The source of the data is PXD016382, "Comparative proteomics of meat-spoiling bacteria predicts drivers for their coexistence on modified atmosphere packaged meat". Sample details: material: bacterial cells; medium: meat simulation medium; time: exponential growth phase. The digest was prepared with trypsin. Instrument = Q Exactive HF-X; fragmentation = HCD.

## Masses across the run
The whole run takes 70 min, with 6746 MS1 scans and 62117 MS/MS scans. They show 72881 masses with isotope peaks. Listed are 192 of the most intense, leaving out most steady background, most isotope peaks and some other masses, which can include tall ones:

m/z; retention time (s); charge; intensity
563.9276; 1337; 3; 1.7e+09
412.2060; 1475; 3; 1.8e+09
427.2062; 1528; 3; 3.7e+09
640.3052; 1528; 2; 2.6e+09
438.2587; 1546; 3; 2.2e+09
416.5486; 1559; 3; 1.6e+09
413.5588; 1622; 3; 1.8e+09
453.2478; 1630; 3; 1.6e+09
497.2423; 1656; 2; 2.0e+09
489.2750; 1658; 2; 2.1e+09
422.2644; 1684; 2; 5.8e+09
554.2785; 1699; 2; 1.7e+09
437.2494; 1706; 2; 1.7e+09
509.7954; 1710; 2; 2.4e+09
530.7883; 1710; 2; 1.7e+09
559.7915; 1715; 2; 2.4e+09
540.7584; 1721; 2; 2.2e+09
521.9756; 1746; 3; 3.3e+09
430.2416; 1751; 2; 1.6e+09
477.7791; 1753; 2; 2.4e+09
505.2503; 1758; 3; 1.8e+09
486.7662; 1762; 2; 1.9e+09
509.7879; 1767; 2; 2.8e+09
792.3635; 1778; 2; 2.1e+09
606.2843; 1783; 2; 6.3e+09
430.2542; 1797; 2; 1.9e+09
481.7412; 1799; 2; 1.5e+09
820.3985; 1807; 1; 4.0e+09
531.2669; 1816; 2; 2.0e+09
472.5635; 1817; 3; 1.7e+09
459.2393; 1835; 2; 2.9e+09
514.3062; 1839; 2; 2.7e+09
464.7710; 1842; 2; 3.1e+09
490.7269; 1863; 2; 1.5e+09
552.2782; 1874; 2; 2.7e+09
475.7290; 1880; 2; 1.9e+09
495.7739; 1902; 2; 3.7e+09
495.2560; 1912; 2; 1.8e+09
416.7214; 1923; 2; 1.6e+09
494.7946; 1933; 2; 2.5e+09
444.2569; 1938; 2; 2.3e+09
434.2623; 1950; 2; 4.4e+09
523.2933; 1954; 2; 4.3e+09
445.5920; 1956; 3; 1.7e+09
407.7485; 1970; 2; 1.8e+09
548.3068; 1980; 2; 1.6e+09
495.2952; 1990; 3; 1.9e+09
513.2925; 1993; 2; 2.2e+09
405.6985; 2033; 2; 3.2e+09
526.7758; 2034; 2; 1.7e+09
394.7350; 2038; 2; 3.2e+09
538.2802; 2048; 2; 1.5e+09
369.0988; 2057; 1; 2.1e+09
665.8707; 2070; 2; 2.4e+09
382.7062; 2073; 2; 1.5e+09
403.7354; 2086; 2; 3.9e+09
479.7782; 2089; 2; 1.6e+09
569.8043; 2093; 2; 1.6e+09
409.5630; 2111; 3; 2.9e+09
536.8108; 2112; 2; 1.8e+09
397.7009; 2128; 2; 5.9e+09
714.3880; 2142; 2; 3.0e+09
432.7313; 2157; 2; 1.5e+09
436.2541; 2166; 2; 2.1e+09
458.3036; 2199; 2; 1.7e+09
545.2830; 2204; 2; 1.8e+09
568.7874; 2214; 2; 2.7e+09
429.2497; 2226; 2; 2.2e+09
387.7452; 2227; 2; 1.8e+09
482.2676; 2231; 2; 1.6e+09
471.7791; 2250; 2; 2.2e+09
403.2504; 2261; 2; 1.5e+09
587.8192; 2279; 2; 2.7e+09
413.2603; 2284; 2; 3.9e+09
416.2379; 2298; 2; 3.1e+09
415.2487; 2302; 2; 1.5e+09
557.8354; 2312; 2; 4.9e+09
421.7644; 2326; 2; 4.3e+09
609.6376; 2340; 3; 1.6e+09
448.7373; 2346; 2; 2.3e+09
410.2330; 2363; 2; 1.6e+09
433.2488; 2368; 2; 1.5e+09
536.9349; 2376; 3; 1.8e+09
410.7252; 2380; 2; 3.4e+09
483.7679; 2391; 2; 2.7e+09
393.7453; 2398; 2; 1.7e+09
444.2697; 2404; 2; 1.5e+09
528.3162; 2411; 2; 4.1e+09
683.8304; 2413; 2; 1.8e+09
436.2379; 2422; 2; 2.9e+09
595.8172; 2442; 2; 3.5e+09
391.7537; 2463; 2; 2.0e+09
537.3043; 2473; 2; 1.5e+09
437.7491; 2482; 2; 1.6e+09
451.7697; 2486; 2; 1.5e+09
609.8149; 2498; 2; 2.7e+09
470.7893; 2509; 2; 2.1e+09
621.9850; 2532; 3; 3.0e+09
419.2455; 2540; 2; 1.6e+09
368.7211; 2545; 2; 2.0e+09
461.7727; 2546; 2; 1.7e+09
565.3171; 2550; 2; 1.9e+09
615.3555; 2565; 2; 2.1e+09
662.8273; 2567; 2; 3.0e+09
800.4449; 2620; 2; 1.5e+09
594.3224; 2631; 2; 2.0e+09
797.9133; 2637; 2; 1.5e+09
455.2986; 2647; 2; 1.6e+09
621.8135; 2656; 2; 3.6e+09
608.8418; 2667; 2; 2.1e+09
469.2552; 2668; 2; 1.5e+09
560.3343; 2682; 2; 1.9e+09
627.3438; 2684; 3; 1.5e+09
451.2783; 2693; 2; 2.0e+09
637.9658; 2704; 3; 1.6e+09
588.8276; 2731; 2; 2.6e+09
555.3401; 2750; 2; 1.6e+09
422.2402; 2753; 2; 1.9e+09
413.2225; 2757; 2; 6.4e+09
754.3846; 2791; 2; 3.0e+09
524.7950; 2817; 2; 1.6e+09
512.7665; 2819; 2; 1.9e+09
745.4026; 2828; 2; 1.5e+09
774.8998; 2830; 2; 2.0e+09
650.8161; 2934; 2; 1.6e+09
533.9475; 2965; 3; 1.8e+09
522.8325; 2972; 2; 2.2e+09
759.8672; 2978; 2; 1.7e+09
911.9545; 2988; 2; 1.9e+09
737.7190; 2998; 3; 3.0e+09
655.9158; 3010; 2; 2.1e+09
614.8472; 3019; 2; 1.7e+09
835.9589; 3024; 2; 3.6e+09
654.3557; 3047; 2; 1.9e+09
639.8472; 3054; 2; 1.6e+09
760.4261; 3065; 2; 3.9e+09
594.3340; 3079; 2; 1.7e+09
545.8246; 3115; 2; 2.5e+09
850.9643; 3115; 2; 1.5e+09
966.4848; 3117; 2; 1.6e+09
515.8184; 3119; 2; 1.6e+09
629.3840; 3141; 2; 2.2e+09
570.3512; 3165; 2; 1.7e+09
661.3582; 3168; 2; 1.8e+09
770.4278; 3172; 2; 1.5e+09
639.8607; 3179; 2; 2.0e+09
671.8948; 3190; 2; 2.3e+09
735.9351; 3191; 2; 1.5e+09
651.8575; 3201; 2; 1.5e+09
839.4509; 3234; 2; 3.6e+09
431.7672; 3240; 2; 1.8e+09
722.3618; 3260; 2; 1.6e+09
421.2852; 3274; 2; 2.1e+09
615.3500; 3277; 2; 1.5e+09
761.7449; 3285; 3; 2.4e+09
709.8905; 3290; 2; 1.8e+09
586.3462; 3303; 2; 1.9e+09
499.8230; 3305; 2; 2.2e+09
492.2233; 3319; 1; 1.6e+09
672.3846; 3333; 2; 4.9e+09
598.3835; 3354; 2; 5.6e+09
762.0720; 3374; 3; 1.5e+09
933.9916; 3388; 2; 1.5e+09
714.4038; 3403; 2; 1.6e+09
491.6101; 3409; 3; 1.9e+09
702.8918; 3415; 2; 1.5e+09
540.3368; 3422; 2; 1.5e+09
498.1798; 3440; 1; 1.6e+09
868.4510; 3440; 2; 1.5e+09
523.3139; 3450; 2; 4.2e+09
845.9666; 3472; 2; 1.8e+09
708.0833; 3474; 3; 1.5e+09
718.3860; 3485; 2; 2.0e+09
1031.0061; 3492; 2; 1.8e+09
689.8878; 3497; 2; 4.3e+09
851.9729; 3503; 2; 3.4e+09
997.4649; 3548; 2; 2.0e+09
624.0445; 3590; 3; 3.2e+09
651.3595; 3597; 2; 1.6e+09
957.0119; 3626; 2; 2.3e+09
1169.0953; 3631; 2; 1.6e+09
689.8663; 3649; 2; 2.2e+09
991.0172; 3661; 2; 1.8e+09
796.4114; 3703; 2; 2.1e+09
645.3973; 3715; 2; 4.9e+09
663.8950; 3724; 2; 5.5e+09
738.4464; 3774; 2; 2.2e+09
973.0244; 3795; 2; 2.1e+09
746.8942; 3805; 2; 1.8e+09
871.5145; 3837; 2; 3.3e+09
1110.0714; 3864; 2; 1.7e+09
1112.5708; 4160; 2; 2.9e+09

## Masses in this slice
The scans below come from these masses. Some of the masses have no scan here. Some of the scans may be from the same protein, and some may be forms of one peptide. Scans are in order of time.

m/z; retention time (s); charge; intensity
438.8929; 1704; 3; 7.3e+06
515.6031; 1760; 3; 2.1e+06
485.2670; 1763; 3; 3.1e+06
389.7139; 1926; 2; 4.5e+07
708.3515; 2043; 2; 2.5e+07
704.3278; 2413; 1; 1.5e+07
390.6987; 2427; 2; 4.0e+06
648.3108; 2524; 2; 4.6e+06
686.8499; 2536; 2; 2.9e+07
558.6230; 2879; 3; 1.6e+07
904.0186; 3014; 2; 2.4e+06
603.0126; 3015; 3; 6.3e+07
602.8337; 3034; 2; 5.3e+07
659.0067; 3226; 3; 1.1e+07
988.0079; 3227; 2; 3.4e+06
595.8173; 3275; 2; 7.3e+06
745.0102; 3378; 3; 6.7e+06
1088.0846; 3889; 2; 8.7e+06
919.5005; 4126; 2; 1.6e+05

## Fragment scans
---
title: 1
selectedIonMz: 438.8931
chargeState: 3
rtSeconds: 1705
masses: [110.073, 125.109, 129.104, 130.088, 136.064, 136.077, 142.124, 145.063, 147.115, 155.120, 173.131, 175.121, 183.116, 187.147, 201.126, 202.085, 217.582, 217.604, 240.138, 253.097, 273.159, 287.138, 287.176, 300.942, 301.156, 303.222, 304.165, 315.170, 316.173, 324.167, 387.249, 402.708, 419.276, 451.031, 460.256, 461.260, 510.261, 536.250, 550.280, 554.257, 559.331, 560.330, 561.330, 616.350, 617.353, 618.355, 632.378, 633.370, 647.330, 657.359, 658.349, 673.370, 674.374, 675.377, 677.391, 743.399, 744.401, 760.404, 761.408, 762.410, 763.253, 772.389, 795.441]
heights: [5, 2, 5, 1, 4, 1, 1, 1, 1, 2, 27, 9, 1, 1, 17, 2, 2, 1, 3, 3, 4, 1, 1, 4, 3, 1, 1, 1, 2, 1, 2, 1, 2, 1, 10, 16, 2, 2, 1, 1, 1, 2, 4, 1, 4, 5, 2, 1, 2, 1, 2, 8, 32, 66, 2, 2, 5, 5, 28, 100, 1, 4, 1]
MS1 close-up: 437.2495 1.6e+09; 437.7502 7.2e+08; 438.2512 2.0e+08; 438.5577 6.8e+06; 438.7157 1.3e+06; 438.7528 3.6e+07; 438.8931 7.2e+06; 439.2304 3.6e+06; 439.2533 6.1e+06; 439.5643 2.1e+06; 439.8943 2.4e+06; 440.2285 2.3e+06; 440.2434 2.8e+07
Sequence: DHTTVIHAYEK picked at isotope +1
Confidence in the match: 70%
Lower-ranked matches: another sequence or form (confidence 30%)
Source protein: Chromosomal replication initiator protein DnaA (dnaA, A0A2R8A461), if the peptide is right
Interpreted peaks: 110.07: H immonium, 129.10: y1-H2O, 130.09: y1-NH3, 136.08: Y immonium, 147.12: y1, 253.10: b2, 324.17: y5++, 402.71: b7++, 510.26: y4, 536.25: b5-H2O, 554.26: b5, 647.33: y5, 760.40: y6, 761.41: y6 iso1

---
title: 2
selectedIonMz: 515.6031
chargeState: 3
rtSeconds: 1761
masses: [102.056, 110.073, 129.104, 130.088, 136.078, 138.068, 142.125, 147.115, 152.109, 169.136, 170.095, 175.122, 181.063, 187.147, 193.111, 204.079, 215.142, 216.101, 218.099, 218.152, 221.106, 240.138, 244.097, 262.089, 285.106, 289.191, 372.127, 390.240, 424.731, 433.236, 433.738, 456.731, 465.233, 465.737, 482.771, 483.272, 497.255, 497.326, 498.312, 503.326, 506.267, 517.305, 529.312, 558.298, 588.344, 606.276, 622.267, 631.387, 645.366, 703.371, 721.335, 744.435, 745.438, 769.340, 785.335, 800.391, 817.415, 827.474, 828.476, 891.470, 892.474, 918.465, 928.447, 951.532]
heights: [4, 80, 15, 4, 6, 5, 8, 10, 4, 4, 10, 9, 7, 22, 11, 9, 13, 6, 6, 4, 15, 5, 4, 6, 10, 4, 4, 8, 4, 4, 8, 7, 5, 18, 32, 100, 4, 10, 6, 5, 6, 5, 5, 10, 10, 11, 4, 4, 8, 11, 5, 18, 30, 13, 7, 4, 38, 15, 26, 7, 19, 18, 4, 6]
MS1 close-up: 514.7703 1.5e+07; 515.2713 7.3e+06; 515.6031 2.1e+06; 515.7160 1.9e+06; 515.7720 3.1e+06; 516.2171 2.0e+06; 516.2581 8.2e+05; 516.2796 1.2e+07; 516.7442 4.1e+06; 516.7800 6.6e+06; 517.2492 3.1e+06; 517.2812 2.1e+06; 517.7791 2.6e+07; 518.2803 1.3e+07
Sequence: unknown

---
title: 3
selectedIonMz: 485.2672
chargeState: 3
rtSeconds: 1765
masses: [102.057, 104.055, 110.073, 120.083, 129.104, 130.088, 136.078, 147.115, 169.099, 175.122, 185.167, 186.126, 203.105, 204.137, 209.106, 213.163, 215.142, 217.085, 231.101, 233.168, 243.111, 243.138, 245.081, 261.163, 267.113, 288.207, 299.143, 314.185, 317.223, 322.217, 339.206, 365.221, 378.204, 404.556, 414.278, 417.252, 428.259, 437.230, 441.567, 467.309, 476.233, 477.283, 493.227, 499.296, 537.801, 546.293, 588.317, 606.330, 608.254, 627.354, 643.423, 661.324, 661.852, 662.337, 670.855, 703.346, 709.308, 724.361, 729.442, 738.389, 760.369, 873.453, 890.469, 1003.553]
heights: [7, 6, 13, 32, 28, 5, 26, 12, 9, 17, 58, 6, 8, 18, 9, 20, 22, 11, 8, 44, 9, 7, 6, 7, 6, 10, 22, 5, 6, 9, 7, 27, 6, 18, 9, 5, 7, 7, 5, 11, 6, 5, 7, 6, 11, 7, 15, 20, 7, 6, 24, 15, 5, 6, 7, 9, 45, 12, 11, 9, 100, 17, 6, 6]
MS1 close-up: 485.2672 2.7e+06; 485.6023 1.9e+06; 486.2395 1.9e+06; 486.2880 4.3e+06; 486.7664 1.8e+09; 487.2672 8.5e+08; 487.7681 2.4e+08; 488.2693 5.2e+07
Sequence: IEHALTKDEELR
Confidence in the match: 99%
Source protein: Chromosomal replication initiator protein DnaA (dnaA, A0A2R8A461)
Interpreted peaks: 102.06: E immonium, 110.07: H immonium, 175.12: y1, 215.14: a2, 243.14: b2, 288.21: y2, 404.56: y10+++, 417.25: y3, 437.23: y7-NH3++, 537.80: y9++, 546.29: y4, 606.33: y10++, 661.32: y5, 661.85: y11-H2O++, 662.34: y11-NH3++, 670.86: y11++, 890.47: y7, 1003.55: y8

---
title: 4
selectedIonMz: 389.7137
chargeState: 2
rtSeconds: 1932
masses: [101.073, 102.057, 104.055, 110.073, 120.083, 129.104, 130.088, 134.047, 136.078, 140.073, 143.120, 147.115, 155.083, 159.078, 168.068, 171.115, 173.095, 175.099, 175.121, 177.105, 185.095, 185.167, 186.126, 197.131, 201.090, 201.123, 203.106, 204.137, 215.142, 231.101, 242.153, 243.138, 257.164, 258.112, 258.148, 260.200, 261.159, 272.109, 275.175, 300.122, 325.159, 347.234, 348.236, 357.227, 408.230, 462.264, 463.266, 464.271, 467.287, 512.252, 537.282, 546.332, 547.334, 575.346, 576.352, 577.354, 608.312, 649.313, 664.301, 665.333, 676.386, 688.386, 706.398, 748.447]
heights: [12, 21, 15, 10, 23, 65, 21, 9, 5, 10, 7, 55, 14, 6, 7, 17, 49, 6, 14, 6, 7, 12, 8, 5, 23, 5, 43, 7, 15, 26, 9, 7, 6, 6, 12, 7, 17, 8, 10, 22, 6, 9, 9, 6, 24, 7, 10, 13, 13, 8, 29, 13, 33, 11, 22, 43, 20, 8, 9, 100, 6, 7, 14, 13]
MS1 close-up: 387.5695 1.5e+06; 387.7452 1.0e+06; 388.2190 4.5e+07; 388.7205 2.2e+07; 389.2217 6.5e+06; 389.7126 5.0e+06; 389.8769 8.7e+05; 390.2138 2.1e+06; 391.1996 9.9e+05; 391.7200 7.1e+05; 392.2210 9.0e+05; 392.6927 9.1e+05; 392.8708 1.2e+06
Sequence: IGAEFGGK
Confidence in the match: 99%
Source protein: Chromosomal replication initiator protein DnaA (dnaA, A0A2R8A461)
Interpreted peaks: 102.06: E immonium, 120.08: F immonium, 129.10: y1-H2O, 130.09: y1-NH3, 143.12: a2, 147.12: y1, 171.12: b2, 186.13: y2-H2O, 204.14: y2, 242.15: b3, 258.11: internal GAE, 261.16: y3, 408.23: y4, 608.31: y6, 665.33: y7

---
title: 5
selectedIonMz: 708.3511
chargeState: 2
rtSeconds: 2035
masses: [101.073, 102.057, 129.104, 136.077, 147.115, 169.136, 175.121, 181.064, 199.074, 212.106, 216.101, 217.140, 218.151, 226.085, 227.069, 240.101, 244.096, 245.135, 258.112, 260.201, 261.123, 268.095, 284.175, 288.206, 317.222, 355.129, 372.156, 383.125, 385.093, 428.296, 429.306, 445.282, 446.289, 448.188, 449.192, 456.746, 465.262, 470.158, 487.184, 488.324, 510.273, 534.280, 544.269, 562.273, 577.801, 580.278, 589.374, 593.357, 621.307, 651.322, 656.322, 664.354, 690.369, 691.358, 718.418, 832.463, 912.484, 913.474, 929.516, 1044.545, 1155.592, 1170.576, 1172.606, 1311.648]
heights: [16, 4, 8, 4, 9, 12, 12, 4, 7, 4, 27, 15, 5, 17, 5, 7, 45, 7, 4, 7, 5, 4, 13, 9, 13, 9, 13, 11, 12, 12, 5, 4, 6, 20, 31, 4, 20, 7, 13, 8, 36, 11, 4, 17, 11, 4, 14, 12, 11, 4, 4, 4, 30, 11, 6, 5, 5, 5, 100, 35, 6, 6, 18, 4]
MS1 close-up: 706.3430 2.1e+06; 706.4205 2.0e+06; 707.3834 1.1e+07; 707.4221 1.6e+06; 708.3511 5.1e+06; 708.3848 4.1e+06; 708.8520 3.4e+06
Sequence: NEQDPNETTVLR
Confidence in the match: 99%
Source protein: Chromosomal replication initiator protein DnaA (dnaA, A0A2R8A461)
Interpreted peaks: 101.07: Q immonium, 102.06: E immonium, 175.12: y1, 212.11: internal PN, 216.10: a2, 226.09: b2-H2O, 227.07: b2-NH3, 240.10: internal EQ-H2O, 244.10: b2, 258.11: internal EQ, 288.21: y2, 355.13: b3-NH3, 372.16: b3, 456.75: y8-NH3++, 465.26: y8++, 470.16: b4-NH3, 487.18: b4, 488.32: y4, 577.80: y10-H2O++, 589.37: y5, 718.42: y6, 832.46: y7, 912.48: y8-NH3, 929.52: y8, 1044.55: y9, 1172.61: y10

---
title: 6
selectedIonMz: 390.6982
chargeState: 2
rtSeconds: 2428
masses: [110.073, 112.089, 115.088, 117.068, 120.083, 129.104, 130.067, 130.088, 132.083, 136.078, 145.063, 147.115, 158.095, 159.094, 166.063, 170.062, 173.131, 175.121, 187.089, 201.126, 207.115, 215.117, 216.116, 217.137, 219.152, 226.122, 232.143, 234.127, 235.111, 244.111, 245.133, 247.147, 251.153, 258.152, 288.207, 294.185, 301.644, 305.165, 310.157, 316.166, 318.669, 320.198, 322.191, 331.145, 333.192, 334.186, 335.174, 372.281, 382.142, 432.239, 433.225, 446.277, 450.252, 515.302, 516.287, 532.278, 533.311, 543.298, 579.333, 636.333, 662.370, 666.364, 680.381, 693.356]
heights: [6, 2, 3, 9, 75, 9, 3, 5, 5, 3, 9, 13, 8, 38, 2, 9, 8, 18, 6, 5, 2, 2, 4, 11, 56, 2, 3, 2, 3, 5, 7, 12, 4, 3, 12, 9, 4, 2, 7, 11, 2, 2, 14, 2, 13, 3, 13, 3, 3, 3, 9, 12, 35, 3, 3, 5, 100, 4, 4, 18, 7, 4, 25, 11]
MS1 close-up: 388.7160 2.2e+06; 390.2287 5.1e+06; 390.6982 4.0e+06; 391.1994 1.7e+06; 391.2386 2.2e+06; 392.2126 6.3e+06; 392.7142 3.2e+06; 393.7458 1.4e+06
Sequence: not identified

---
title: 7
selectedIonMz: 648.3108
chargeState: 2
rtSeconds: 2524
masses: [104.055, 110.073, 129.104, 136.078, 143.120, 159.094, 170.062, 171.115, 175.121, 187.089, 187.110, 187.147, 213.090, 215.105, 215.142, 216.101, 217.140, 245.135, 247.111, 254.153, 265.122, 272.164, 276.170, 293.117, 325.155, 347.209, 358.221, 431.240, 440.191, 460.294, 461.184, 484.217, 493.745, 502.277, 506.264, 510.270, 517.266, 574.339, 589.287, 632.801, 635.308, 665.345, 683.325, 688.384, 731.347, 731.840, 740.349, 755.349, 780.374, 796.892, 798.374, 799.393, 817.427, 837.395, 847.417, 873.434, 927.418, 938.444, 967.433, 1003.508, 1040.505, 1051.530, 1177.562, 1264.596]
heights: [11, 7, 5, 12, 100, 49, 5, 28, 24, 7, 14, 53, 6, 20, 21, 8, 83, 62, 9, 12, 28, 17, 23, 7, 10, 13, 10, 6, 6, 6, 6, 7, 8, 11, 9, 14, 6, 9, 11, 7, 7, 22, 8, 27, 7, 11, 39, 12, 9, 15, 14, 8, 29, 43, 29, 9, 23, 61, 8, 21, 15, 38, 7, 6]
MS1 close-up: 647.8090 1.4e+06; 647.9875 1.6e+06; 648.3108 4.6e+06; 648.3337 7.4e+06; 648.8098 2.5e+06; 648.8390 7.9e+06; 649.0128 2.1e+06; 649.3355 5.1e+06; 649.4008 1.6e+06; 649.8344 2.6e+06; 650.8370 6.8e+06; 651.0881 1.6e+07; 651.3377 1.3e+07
Sequence: EYWENNLATR
Confidence in the match: 99%
Source protein: Chromosomal replication initiator protein DnaA (dnaA, A0A2R8A461)
Interpreted peaks: 136.08: Y immonium, 159.09: W immonium, 175.12: y1, 265.12: a2, 276.17: y2, 293.12: b2, 347.21: y3, 460.29: y4, 461.18: b3-H2O, 493.75: y8-NH3++, 574.34: y5, 688.38: y6, 817.43: y7, 1003.51: y8
Looks chimeric with: MLLTGDYAQQR, 2+, precursor 648.34. Ions: 245.14: b2, 358.22: b3, 431.24: y3, 502.28: y4, 665.35: y5, 780.37: y6, 837.40: y7, 938.44: y8, 1051.53: y9

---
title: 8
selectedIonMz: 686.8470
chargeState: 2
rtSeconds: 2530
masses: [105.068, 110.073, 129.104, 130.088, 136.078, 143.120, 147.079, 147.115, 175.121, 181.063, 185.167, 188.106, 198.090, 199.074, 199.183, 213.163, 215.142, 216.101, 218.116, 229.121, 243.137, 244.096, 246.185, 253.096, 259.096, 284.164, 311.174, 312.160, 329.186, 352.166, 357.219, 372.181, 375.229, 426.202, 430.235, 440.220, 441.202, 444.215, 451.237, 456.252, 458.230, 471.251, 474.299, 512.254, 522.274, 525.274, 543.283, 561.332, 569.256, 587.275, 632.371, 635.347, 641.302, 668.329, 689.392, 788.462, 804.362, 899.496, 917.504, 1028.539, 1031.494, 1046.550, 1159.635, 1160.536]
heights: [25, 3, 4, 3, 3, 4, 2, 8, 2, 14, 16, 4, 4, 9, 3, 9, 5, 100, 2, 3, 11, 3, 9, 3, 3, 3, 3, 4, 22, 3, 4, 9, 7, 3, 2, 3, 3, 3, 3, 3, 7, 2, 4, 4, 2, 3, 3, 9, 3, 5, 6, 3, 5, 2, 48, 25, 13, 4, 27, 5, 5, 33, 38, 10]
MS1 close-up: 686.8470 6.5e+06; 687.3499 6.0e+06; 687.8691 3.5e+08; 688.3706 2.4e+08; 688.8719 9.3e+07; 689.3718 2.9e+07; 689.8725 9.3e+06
Sequence: IVENIYEYSSR
Confidence in the match: 90%
Source protein: Chromosomal replication initiator protein DnaA (dnaA, A0A2R8A461)
Interpreted peaks: 136.08: Y immonium, 175.12: y1, 185.17: a2, 213.16: b2, 456.25: b4, 512.25: y4, 641.30: y5, 804.36: y6, 1031.49: y8, 1160.54: y9

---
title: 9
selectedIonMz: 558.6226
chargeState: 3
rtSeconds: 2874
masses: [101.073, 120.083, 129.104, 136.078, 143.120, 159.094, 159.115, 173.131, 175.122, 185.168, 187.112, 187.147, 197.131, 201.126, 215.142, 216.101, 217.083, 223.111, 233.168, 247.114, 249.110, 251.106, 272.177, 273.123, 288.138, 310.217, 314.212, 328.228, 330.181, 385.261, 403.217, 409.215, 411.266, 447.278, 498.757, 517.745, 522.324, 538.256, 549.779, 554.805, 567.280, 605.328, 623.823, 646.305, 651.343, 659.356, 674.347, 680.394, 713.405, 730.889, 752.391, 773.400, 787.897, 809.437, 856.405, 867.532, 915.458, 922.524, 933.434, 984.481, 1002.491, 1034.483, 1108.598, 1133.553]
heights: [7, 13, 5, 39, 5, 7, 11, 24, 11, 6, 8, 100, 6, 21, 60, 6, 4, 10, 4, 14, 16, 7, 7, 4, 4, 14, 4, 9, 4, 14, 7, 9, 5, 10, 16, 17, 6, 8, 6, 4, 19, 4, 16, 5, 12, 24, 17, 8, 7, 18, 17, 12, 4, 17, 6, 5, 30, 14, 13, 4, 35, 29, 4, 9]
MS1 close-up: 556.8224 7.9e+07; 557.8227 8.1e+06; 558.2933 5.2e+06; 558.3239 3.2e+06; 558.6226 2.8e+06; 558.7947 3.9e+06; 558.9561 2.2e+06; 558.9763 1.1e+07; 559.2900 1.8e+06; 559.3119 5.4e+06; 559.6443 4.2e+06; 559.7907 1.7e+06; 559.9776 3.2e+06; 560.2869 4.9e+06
Sequence: VSYDTWIESAHPIR
Confidence in the match: 99%
Source protein: Chromosomal replication initiator protein DnaA (dnaA, A0A2R8A461)
Interpreted peaks: 136.08: Y immonium, 159.09: W immonium, 159.12: a2, 175.12: y1, 187.11: b2, 385.26: y3, 522.32: y4, 554.81: y9++, 605.33: y10++, 680.39: y6, 787.90: y13++, 809.44: y7, 922.52: y8, 1108.60: y9
Looks chimeric with: ISYTLEFDK, 2+, precursor 558.29. Ions: 201.13: b2, 409.22: y3, 538.26: y4, 651.34: y5, 752.39: y6, 915.46: y7, 1002.49: y8

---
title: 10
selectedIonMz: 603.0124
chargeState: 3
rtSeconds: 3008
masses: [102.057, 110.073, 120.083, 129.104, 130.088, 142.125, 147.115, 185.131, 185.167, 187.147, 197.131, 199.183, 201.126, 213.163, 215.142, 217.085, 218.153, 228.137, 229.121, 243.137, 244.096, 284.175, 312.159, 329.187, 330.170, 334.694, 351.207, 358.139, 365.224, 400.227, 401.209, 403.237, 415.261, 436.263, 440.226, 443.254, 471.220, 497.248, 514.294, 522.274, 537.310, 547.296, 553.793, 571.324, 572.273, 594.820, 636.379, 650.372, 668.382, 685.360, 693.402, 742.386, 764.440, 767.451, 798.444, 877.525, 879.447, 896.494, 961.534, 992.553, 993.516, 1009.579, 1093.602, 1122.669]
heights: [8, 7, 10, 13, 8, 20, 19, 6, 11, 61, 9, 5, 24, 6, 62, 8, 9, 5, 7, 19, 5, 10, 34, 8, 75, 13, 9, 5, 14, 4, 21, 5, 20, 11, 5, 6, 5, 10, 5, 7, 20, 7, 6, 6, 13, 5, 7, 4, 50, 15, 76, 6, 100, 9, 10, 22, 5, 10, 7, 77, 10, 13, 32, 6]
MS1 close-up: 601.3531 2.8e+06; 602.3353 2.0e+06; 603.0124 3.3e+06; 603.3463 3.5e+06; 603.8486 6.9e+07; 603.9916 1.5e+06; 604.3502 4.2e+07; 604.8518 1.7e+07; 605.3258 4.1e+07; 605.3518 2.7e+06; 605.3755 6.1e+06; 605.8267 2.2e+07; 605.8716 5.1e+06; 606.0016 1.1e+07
Sequence: ITDQNIIIEVPSSLHK
Confidence in the match: 99%
Source protein: Chromosomal replication initiator protein DnaA (dnaA, A0A2R8A461)
Interpreted peaks: 102.06: E immonium, 110.07: H immonium, 129.10: y1-H2O, 130.09: y1-NH3, 147.12: y1, 187.15: a2, 197.13: b2-H2O, 201.13: internal SL, 215.14: b2, 217.09: internal TD, 228.14: internal NI, 229.12: internal EV, 243.14: internal IE, 244.10: internal DQ, 284.18: y2, 312.16: b3-H2O, 330.17: b3, 334.69: y6++, 358.14: internal DQN, 522.27: internal PSSLH, 571.32: y5, 572.27: b5, 650.37: y6-H2O, 668.38: y6, 685.36: b6, 767.45: y7, 798.44: b7, 896.49: y8, 992.55: y9-NH3, 1009.58: y9, 1122.67: y10

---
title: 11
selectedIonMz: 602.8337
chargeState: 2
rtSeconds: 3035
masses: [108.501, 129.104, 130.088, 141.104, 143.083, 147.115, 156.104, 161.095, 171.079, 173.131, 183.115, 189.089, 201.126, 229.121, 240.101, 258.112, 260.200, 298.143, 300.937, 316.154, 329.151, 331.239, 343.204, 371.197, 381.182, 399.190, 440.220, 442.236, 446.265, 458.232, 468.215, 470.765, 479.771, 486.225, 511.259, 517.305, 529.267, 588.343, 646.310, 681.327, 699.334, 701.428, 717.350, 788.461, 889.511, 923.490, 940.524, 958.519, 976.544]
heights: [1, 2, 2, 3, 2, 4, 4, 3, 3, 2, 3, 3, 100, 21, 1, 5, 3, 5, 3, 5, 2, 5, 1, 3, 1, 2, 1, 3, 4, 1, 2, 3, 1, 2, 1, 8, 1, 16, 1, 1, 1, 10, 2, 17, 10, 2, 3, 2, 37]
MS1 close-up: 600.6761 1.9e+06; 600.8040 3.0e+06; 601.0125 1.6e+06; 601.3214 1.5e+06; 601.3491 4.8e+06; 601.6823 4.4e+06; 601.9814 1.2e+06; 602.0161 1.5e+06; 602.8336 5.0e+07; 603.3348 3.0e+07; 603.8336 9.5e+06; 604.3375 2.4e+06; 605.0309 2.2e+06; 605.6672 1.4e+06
Sequence: DISTSLAADALK
Confidence in the match: 99%
Source protein: Chromosomal replication initiator protein DnaA (dnaA, A0A2R8A461)
Interpreted peaks: 129.10: y1-H2O, 130.09: y1-NH3, 143.08: internal AA, 147.12: y1, 161.10: internal ST-CO, 171.08: internal ST-H2O, 189.09: internal ST, 201.13: a2, 229.12: b2, 258.11: internal AAD, 260.20: y2, 298.14: b3-H2O, 316.15: b3, 329.15: internal AADA, 331.24: y3, 343.20: internal SLAA, 371.20: internal LAAD, 399.19: b4-H2O, 446.27: y4, 479.77: y10-H2O++, 486.23: b5-H2O, 517.31: y5, 588.34: y6, 701.43: y7, 788.46: y8, 889.51: y9, 976.54: y10

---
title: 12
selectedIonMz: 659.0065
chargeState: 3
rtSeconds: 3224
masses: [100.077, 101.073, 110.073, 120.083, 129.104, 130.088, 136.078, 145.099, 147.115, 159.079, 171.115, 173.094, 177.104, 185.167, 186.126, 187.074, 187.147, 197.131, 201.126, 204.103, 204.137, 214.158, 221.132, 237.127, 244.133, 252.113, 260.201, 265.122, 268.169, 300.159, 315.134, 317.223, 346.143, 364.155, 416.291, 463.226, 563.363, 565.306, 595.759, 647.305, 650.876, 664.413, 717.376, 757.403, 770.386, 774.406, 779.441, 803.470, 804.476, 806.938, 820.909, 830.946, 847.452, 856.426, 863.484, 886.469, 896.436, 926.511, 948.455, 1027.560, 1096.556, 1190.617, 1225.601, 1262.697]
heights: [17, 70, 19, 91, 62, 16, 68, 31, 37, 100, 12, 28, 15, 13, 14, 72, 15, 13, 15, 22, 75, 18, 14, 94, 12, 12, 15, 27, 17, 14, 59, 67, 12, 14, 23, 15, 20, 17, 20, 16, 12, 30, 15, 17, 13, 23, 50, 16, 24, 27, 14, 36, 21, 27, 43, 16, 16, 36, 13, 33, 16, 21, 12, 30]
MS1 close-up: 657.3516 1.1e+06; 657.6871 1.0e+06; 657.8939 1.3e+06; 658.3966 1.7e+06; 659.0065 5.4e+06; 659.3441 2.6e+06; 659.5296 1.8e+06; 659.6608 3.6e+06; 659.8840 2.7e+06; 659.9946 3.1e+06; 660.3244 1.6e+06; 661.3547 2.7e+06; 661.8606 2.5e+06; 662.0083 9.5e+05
Sequence: DAQLNDKYTFDTFVIGK
Confidence in the match: 99%
Source protein: Chromosomal replication initiator protein DnaA (dnaA, A0A2R8A461)
Interpreted peaks: 101.07: Q immonium, 120.08: F immonium, 129.10: y1-H2O, 130.09: y1-NH3, 136.08: Y immonium, 147.12: y1, 159.08: a2, 171.12: internal IG, 186.13: y2-H2O, 187.07: b2, 204.14: y2, 237.13: internal YT-CO, 244.13: internal DK, 265.12: internal YT, 315.13: b3, 317.22: y3, 346.14: internal TFD-H2O, 364.16: internal TFD, 416.29: y4, 463.23: internal DTFV, 563.36: y5, 647.31: b11-H2O++, 664.41: y6, 717.38: y12++, 774.41: y13++, 779.44: y7, 830.95: y14++, 886.47: y15-NH3++, 926.51: y8, 948.46: b8, 1027.56: y9, 1190.62: y10

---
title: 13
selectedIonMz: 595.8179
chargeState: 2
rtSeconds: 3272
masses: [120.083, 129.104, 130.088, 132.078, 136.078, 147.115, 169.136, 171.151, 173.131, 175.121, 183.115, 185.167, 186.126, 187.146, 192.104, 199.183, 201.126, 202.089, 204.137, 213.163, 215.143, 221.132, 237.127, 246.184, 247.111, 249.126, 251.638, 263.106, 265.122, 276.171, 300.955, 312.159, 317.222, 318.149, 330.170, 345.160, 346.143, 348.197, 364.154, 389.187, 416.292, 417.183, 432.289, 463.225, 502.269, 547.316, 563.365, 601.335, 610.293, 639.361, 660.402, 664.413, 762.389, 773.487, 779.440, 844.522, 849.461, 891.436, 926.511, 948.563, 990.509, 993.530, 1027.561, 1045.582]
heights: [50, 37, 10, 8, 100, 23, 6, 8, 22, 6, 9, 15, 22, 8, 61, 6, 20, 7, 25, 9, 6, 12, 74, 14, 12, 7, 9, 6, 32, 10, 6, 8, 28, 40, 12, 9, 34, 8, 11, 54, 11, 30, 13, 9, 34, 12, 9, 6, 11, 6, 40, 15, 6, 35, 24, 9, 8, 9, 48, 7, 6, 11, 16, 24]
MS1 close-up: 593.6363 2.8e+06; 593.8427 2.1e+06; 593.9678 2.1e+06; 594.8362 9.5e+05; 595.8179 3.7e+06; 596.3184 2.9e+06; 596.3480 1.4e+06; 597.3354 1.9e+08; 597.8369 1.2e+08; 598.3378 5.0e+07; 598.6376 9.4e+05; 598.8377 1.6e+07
Compared with scan 12, this peptide measures about 784.38 Da lighter. Recurring here: that scan's y2, y3, y4, y5, y6, y7, y8 and y9.
Sequence: YTFDTFVIGK
Confidence in the match: 99%
Source protein: Chromosomal replication initiator protein DnaA (dnaA, A0A2R8A461)
Interpreted peaks: 120.08: F immonium, 129.10: y1-H2O, 130.09: y1-NH3, 136.08: Y immonium, 147.12: y1, 186.13: y2-H2O, 204.14: y2, 237.13: a2, 247.11: b2-H2O, 265.12: b2, 317.22: y3, 346.14: internal TFD-H2O, 348.20: internal TFV, 364.15: internal TFD, 416.29: y4, 463.23: internal DTFV, 563.37: y5, 664.41: y6, 779.44: y7, 926.51: y8, 1027.56: y9

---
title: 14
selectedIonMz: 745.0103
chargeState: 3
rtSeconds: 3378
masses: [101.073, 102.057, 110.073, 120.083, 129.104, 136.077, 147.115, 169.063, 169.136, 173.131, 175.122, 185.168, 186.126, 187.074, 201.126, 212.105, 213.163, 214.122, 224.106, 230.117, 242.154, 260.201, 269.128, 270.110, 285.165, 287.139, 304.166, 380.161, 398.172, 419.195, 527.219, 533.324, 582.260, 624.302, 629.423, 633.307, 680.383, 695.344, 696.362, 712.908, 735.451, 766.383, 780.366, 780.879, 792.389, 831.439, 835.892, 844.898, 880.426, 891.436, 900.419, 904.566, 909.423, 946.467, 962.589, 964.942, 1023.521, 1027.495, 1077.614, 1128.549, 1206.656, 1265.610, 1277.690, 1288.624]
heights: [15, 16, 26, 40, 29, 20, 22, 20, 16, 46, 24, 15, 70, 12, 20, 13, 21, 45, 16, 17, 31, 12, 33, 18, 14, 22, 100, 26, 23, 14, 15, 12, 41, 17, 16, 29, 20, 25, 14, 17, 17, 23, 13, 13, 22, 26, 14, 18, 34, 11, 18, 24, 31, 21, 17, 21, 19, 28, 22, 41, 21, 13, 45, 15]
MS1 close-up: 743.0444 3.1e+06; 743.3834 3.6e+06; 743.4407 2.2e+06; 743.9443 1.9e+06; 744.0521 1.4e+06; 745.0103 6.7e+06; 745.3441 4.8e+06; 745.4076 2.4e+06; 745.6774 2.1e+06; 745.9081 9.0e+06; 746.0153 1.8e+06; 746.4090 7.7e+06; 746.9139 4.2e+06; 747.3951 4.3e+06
Sequence: EGTQEEFFHTFNALYDER
Confidence in the match: 99%
Source protein: Chromosomal replication initiator protein DnaA (dnaA, A0A2R8A461)
Interpreted peaks: 101.07: Q immonium, 102.06: a1, 110.07: H immonium, 120.08: F immonium, 136.08: Y immonium, 169.06: b2-H2O, 175.12: y1, 187.07: b2, 212.11: internal TQ-H2O, 230.12: internal TQ, 270.11: b3-H2O, 287.14: y2-NH3, 304.17: y2, 398.17: b4-H2O, 419.20: y3, 527.22: b5-H2O, 582.26: y4, 624.30: y10-H2O++, 633.31: y10++, 695.34: y5, 766.38: y6, 835.89: y13-H2O++, 844.90: y13++, 880.43: y7, 900.42: y14-H2O++, 909.42: y14++, 964.94: y15-NH3++, 1027.50: y8, 1128.55: y9, 1265.61: y10
Looks chimeric with: NVAEDGGIALFVGTK, 2+, precursor 745.91. Ions: 147.12: y1, 214.12: b2, 735.45: y7, 1077.61: y11, 1206.66: y12, 1277.69: y13

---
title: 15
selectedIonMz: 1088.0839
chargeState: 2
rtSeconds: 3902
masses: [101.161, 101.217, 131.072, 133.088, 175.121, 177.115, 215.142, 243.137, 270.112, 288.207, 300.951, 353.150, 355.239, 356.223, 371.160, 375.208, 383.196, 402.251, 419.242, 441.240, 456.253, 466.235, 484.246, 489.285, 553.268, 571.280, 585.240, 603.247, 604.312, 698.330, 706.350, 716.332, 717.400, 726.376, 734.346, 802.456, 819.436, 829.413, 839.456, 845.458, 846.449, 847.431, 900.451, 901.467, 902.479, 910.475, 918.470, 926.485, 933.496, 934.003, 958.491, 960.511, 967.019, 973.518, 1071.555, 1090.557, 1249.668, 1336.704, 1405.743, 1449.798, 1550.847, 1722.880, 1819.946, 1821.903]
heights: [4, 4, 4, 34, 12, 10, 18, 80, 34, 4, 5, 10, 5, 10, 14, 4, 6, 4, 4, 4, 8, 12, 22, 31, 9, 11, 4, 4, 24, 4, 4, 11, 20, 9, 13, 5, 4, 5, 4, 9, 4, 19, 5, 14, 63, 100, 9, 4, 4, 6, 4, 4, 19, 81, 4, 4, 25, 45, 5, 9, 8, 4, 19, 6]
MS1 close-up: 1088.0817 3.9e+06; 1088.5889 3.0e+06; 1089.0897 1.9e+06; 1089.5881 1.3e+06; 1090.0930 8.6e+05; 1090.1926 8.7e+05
Sequence: LEIPGDTLSYIAGQIDSNIR
Confidence in the match: 99%
Source protein: Chromosomal replication initiator protein DnaA (dnaA, A0A2R8A461)
Interpreted peaks: 175.12: y1, 215.14: a2, 243.14: b2, 270.11: internal PGD, 288.21: y2, 356.22: b3, 371.16: internal PGDT, 383.20: internal IPGD, 402.25: y3, 484.25: internal PGDTL, 489.29: y4, 571.28: internal PGDTLS, 604.31: y5, 717.40: y6, 726.38: b7, 839.46: b8, 845.46: y7, 901.47: y17-H2O++, 902.48: y8, 910.48: y17++, 967.02: y18++, 973.52: y9, 1071.56: b10-H2O, 1249.67: y11, 1336.70: y12, 1449.80: y13, 1550.85: y14, 1722.88: y16, 1819.95: y17

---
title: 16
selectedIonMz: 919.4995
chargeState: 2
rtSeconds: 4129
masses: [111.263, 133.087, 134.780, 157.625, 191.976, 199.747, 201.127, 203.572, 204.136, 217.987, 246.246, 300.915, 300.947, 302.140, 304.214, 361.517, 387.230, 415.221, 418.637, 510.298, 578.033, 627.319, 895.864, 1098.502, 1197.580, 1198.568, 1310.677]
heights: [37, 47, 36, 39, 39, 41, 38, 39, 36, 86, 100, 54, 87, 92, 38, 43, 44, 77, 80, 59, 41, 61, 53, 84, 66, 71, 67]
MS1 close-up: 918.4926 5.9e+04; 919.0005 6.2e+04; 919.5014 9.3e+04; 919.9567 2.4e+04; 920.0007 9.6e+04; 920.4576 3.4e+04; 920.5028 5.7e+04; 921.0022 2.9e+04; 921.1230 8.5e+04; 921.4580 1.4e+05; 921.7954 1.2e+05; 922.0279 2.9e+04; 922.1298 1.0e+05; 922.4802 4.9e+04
Sequence: SVDLLLVDDIQFFADK
Confidence in the match: 90%
Source protein: Chromosomal replication initiator protein DnaA (dnaA, A0A2R8A461)
Interpreted peaks: 302.14: b3, 415.22: b4, 510.30: b5-H2O, 627.32: y5, 1098.50: y9, 1197.58: y10, 1310.68: y11

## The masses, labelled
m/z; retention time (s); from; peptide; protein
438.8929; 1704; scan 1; DHTTVIHAYEK picked at isotope +1 (uncertain); dnaA, if the peptide is right
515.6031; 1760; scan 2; unknown; -
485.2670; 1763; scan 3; IEHALTKDEELR; dnaA
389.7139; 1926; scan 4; IGAEFGGK; dnaA
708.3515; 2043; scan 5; NEQDPNETTVLR; dnaA
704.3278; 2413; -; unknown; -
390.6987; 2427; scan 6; unknown; -
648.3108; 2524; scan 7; EYWENNLATR; dnaA
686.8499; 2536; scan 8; IVENIYEYSSR; dnaA
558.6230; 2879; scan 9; VSYDTWIESAHPIR; dnaA
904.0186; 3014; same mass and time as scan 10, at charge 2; ITDQNIIIEVPSSLHK; dnaA
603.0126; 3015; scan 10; ITDQNIIIEVPSSLHK; dnaA
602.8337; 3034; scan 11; DISTSLAADALK; dnaA
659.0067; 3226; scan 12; DAQLNDKYTFDTFVIGK; dnaA
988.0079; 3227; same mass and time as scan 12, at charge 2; DAQLNDKYTFDTFVIGK; dnaA
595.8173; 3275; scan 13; YTFDTFVIGK; dnaA
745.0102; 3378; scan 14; EGTQEEFFHTFNALYDER; dnaA
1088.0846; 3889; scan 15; LEIPGDTLSYIAGQIDSNIR; dnaA
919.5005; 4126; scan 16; SVDLLLVDDIQFFADK; dnaA

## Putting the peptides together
- Scans 3, 4, 5, 7, 8, 9, 10, 11, 12, 13, 14, 15 and 16: 13 peptides of Chromosomal replication initiator protein DnaA (dnaA, A0A2R8A461). These scans cover residues 22-72, 82-93, 107-123, 206-239, 293-312, 331-342, 404-411 and 423-434 of its 446 residues. Scan 1 may belong here too.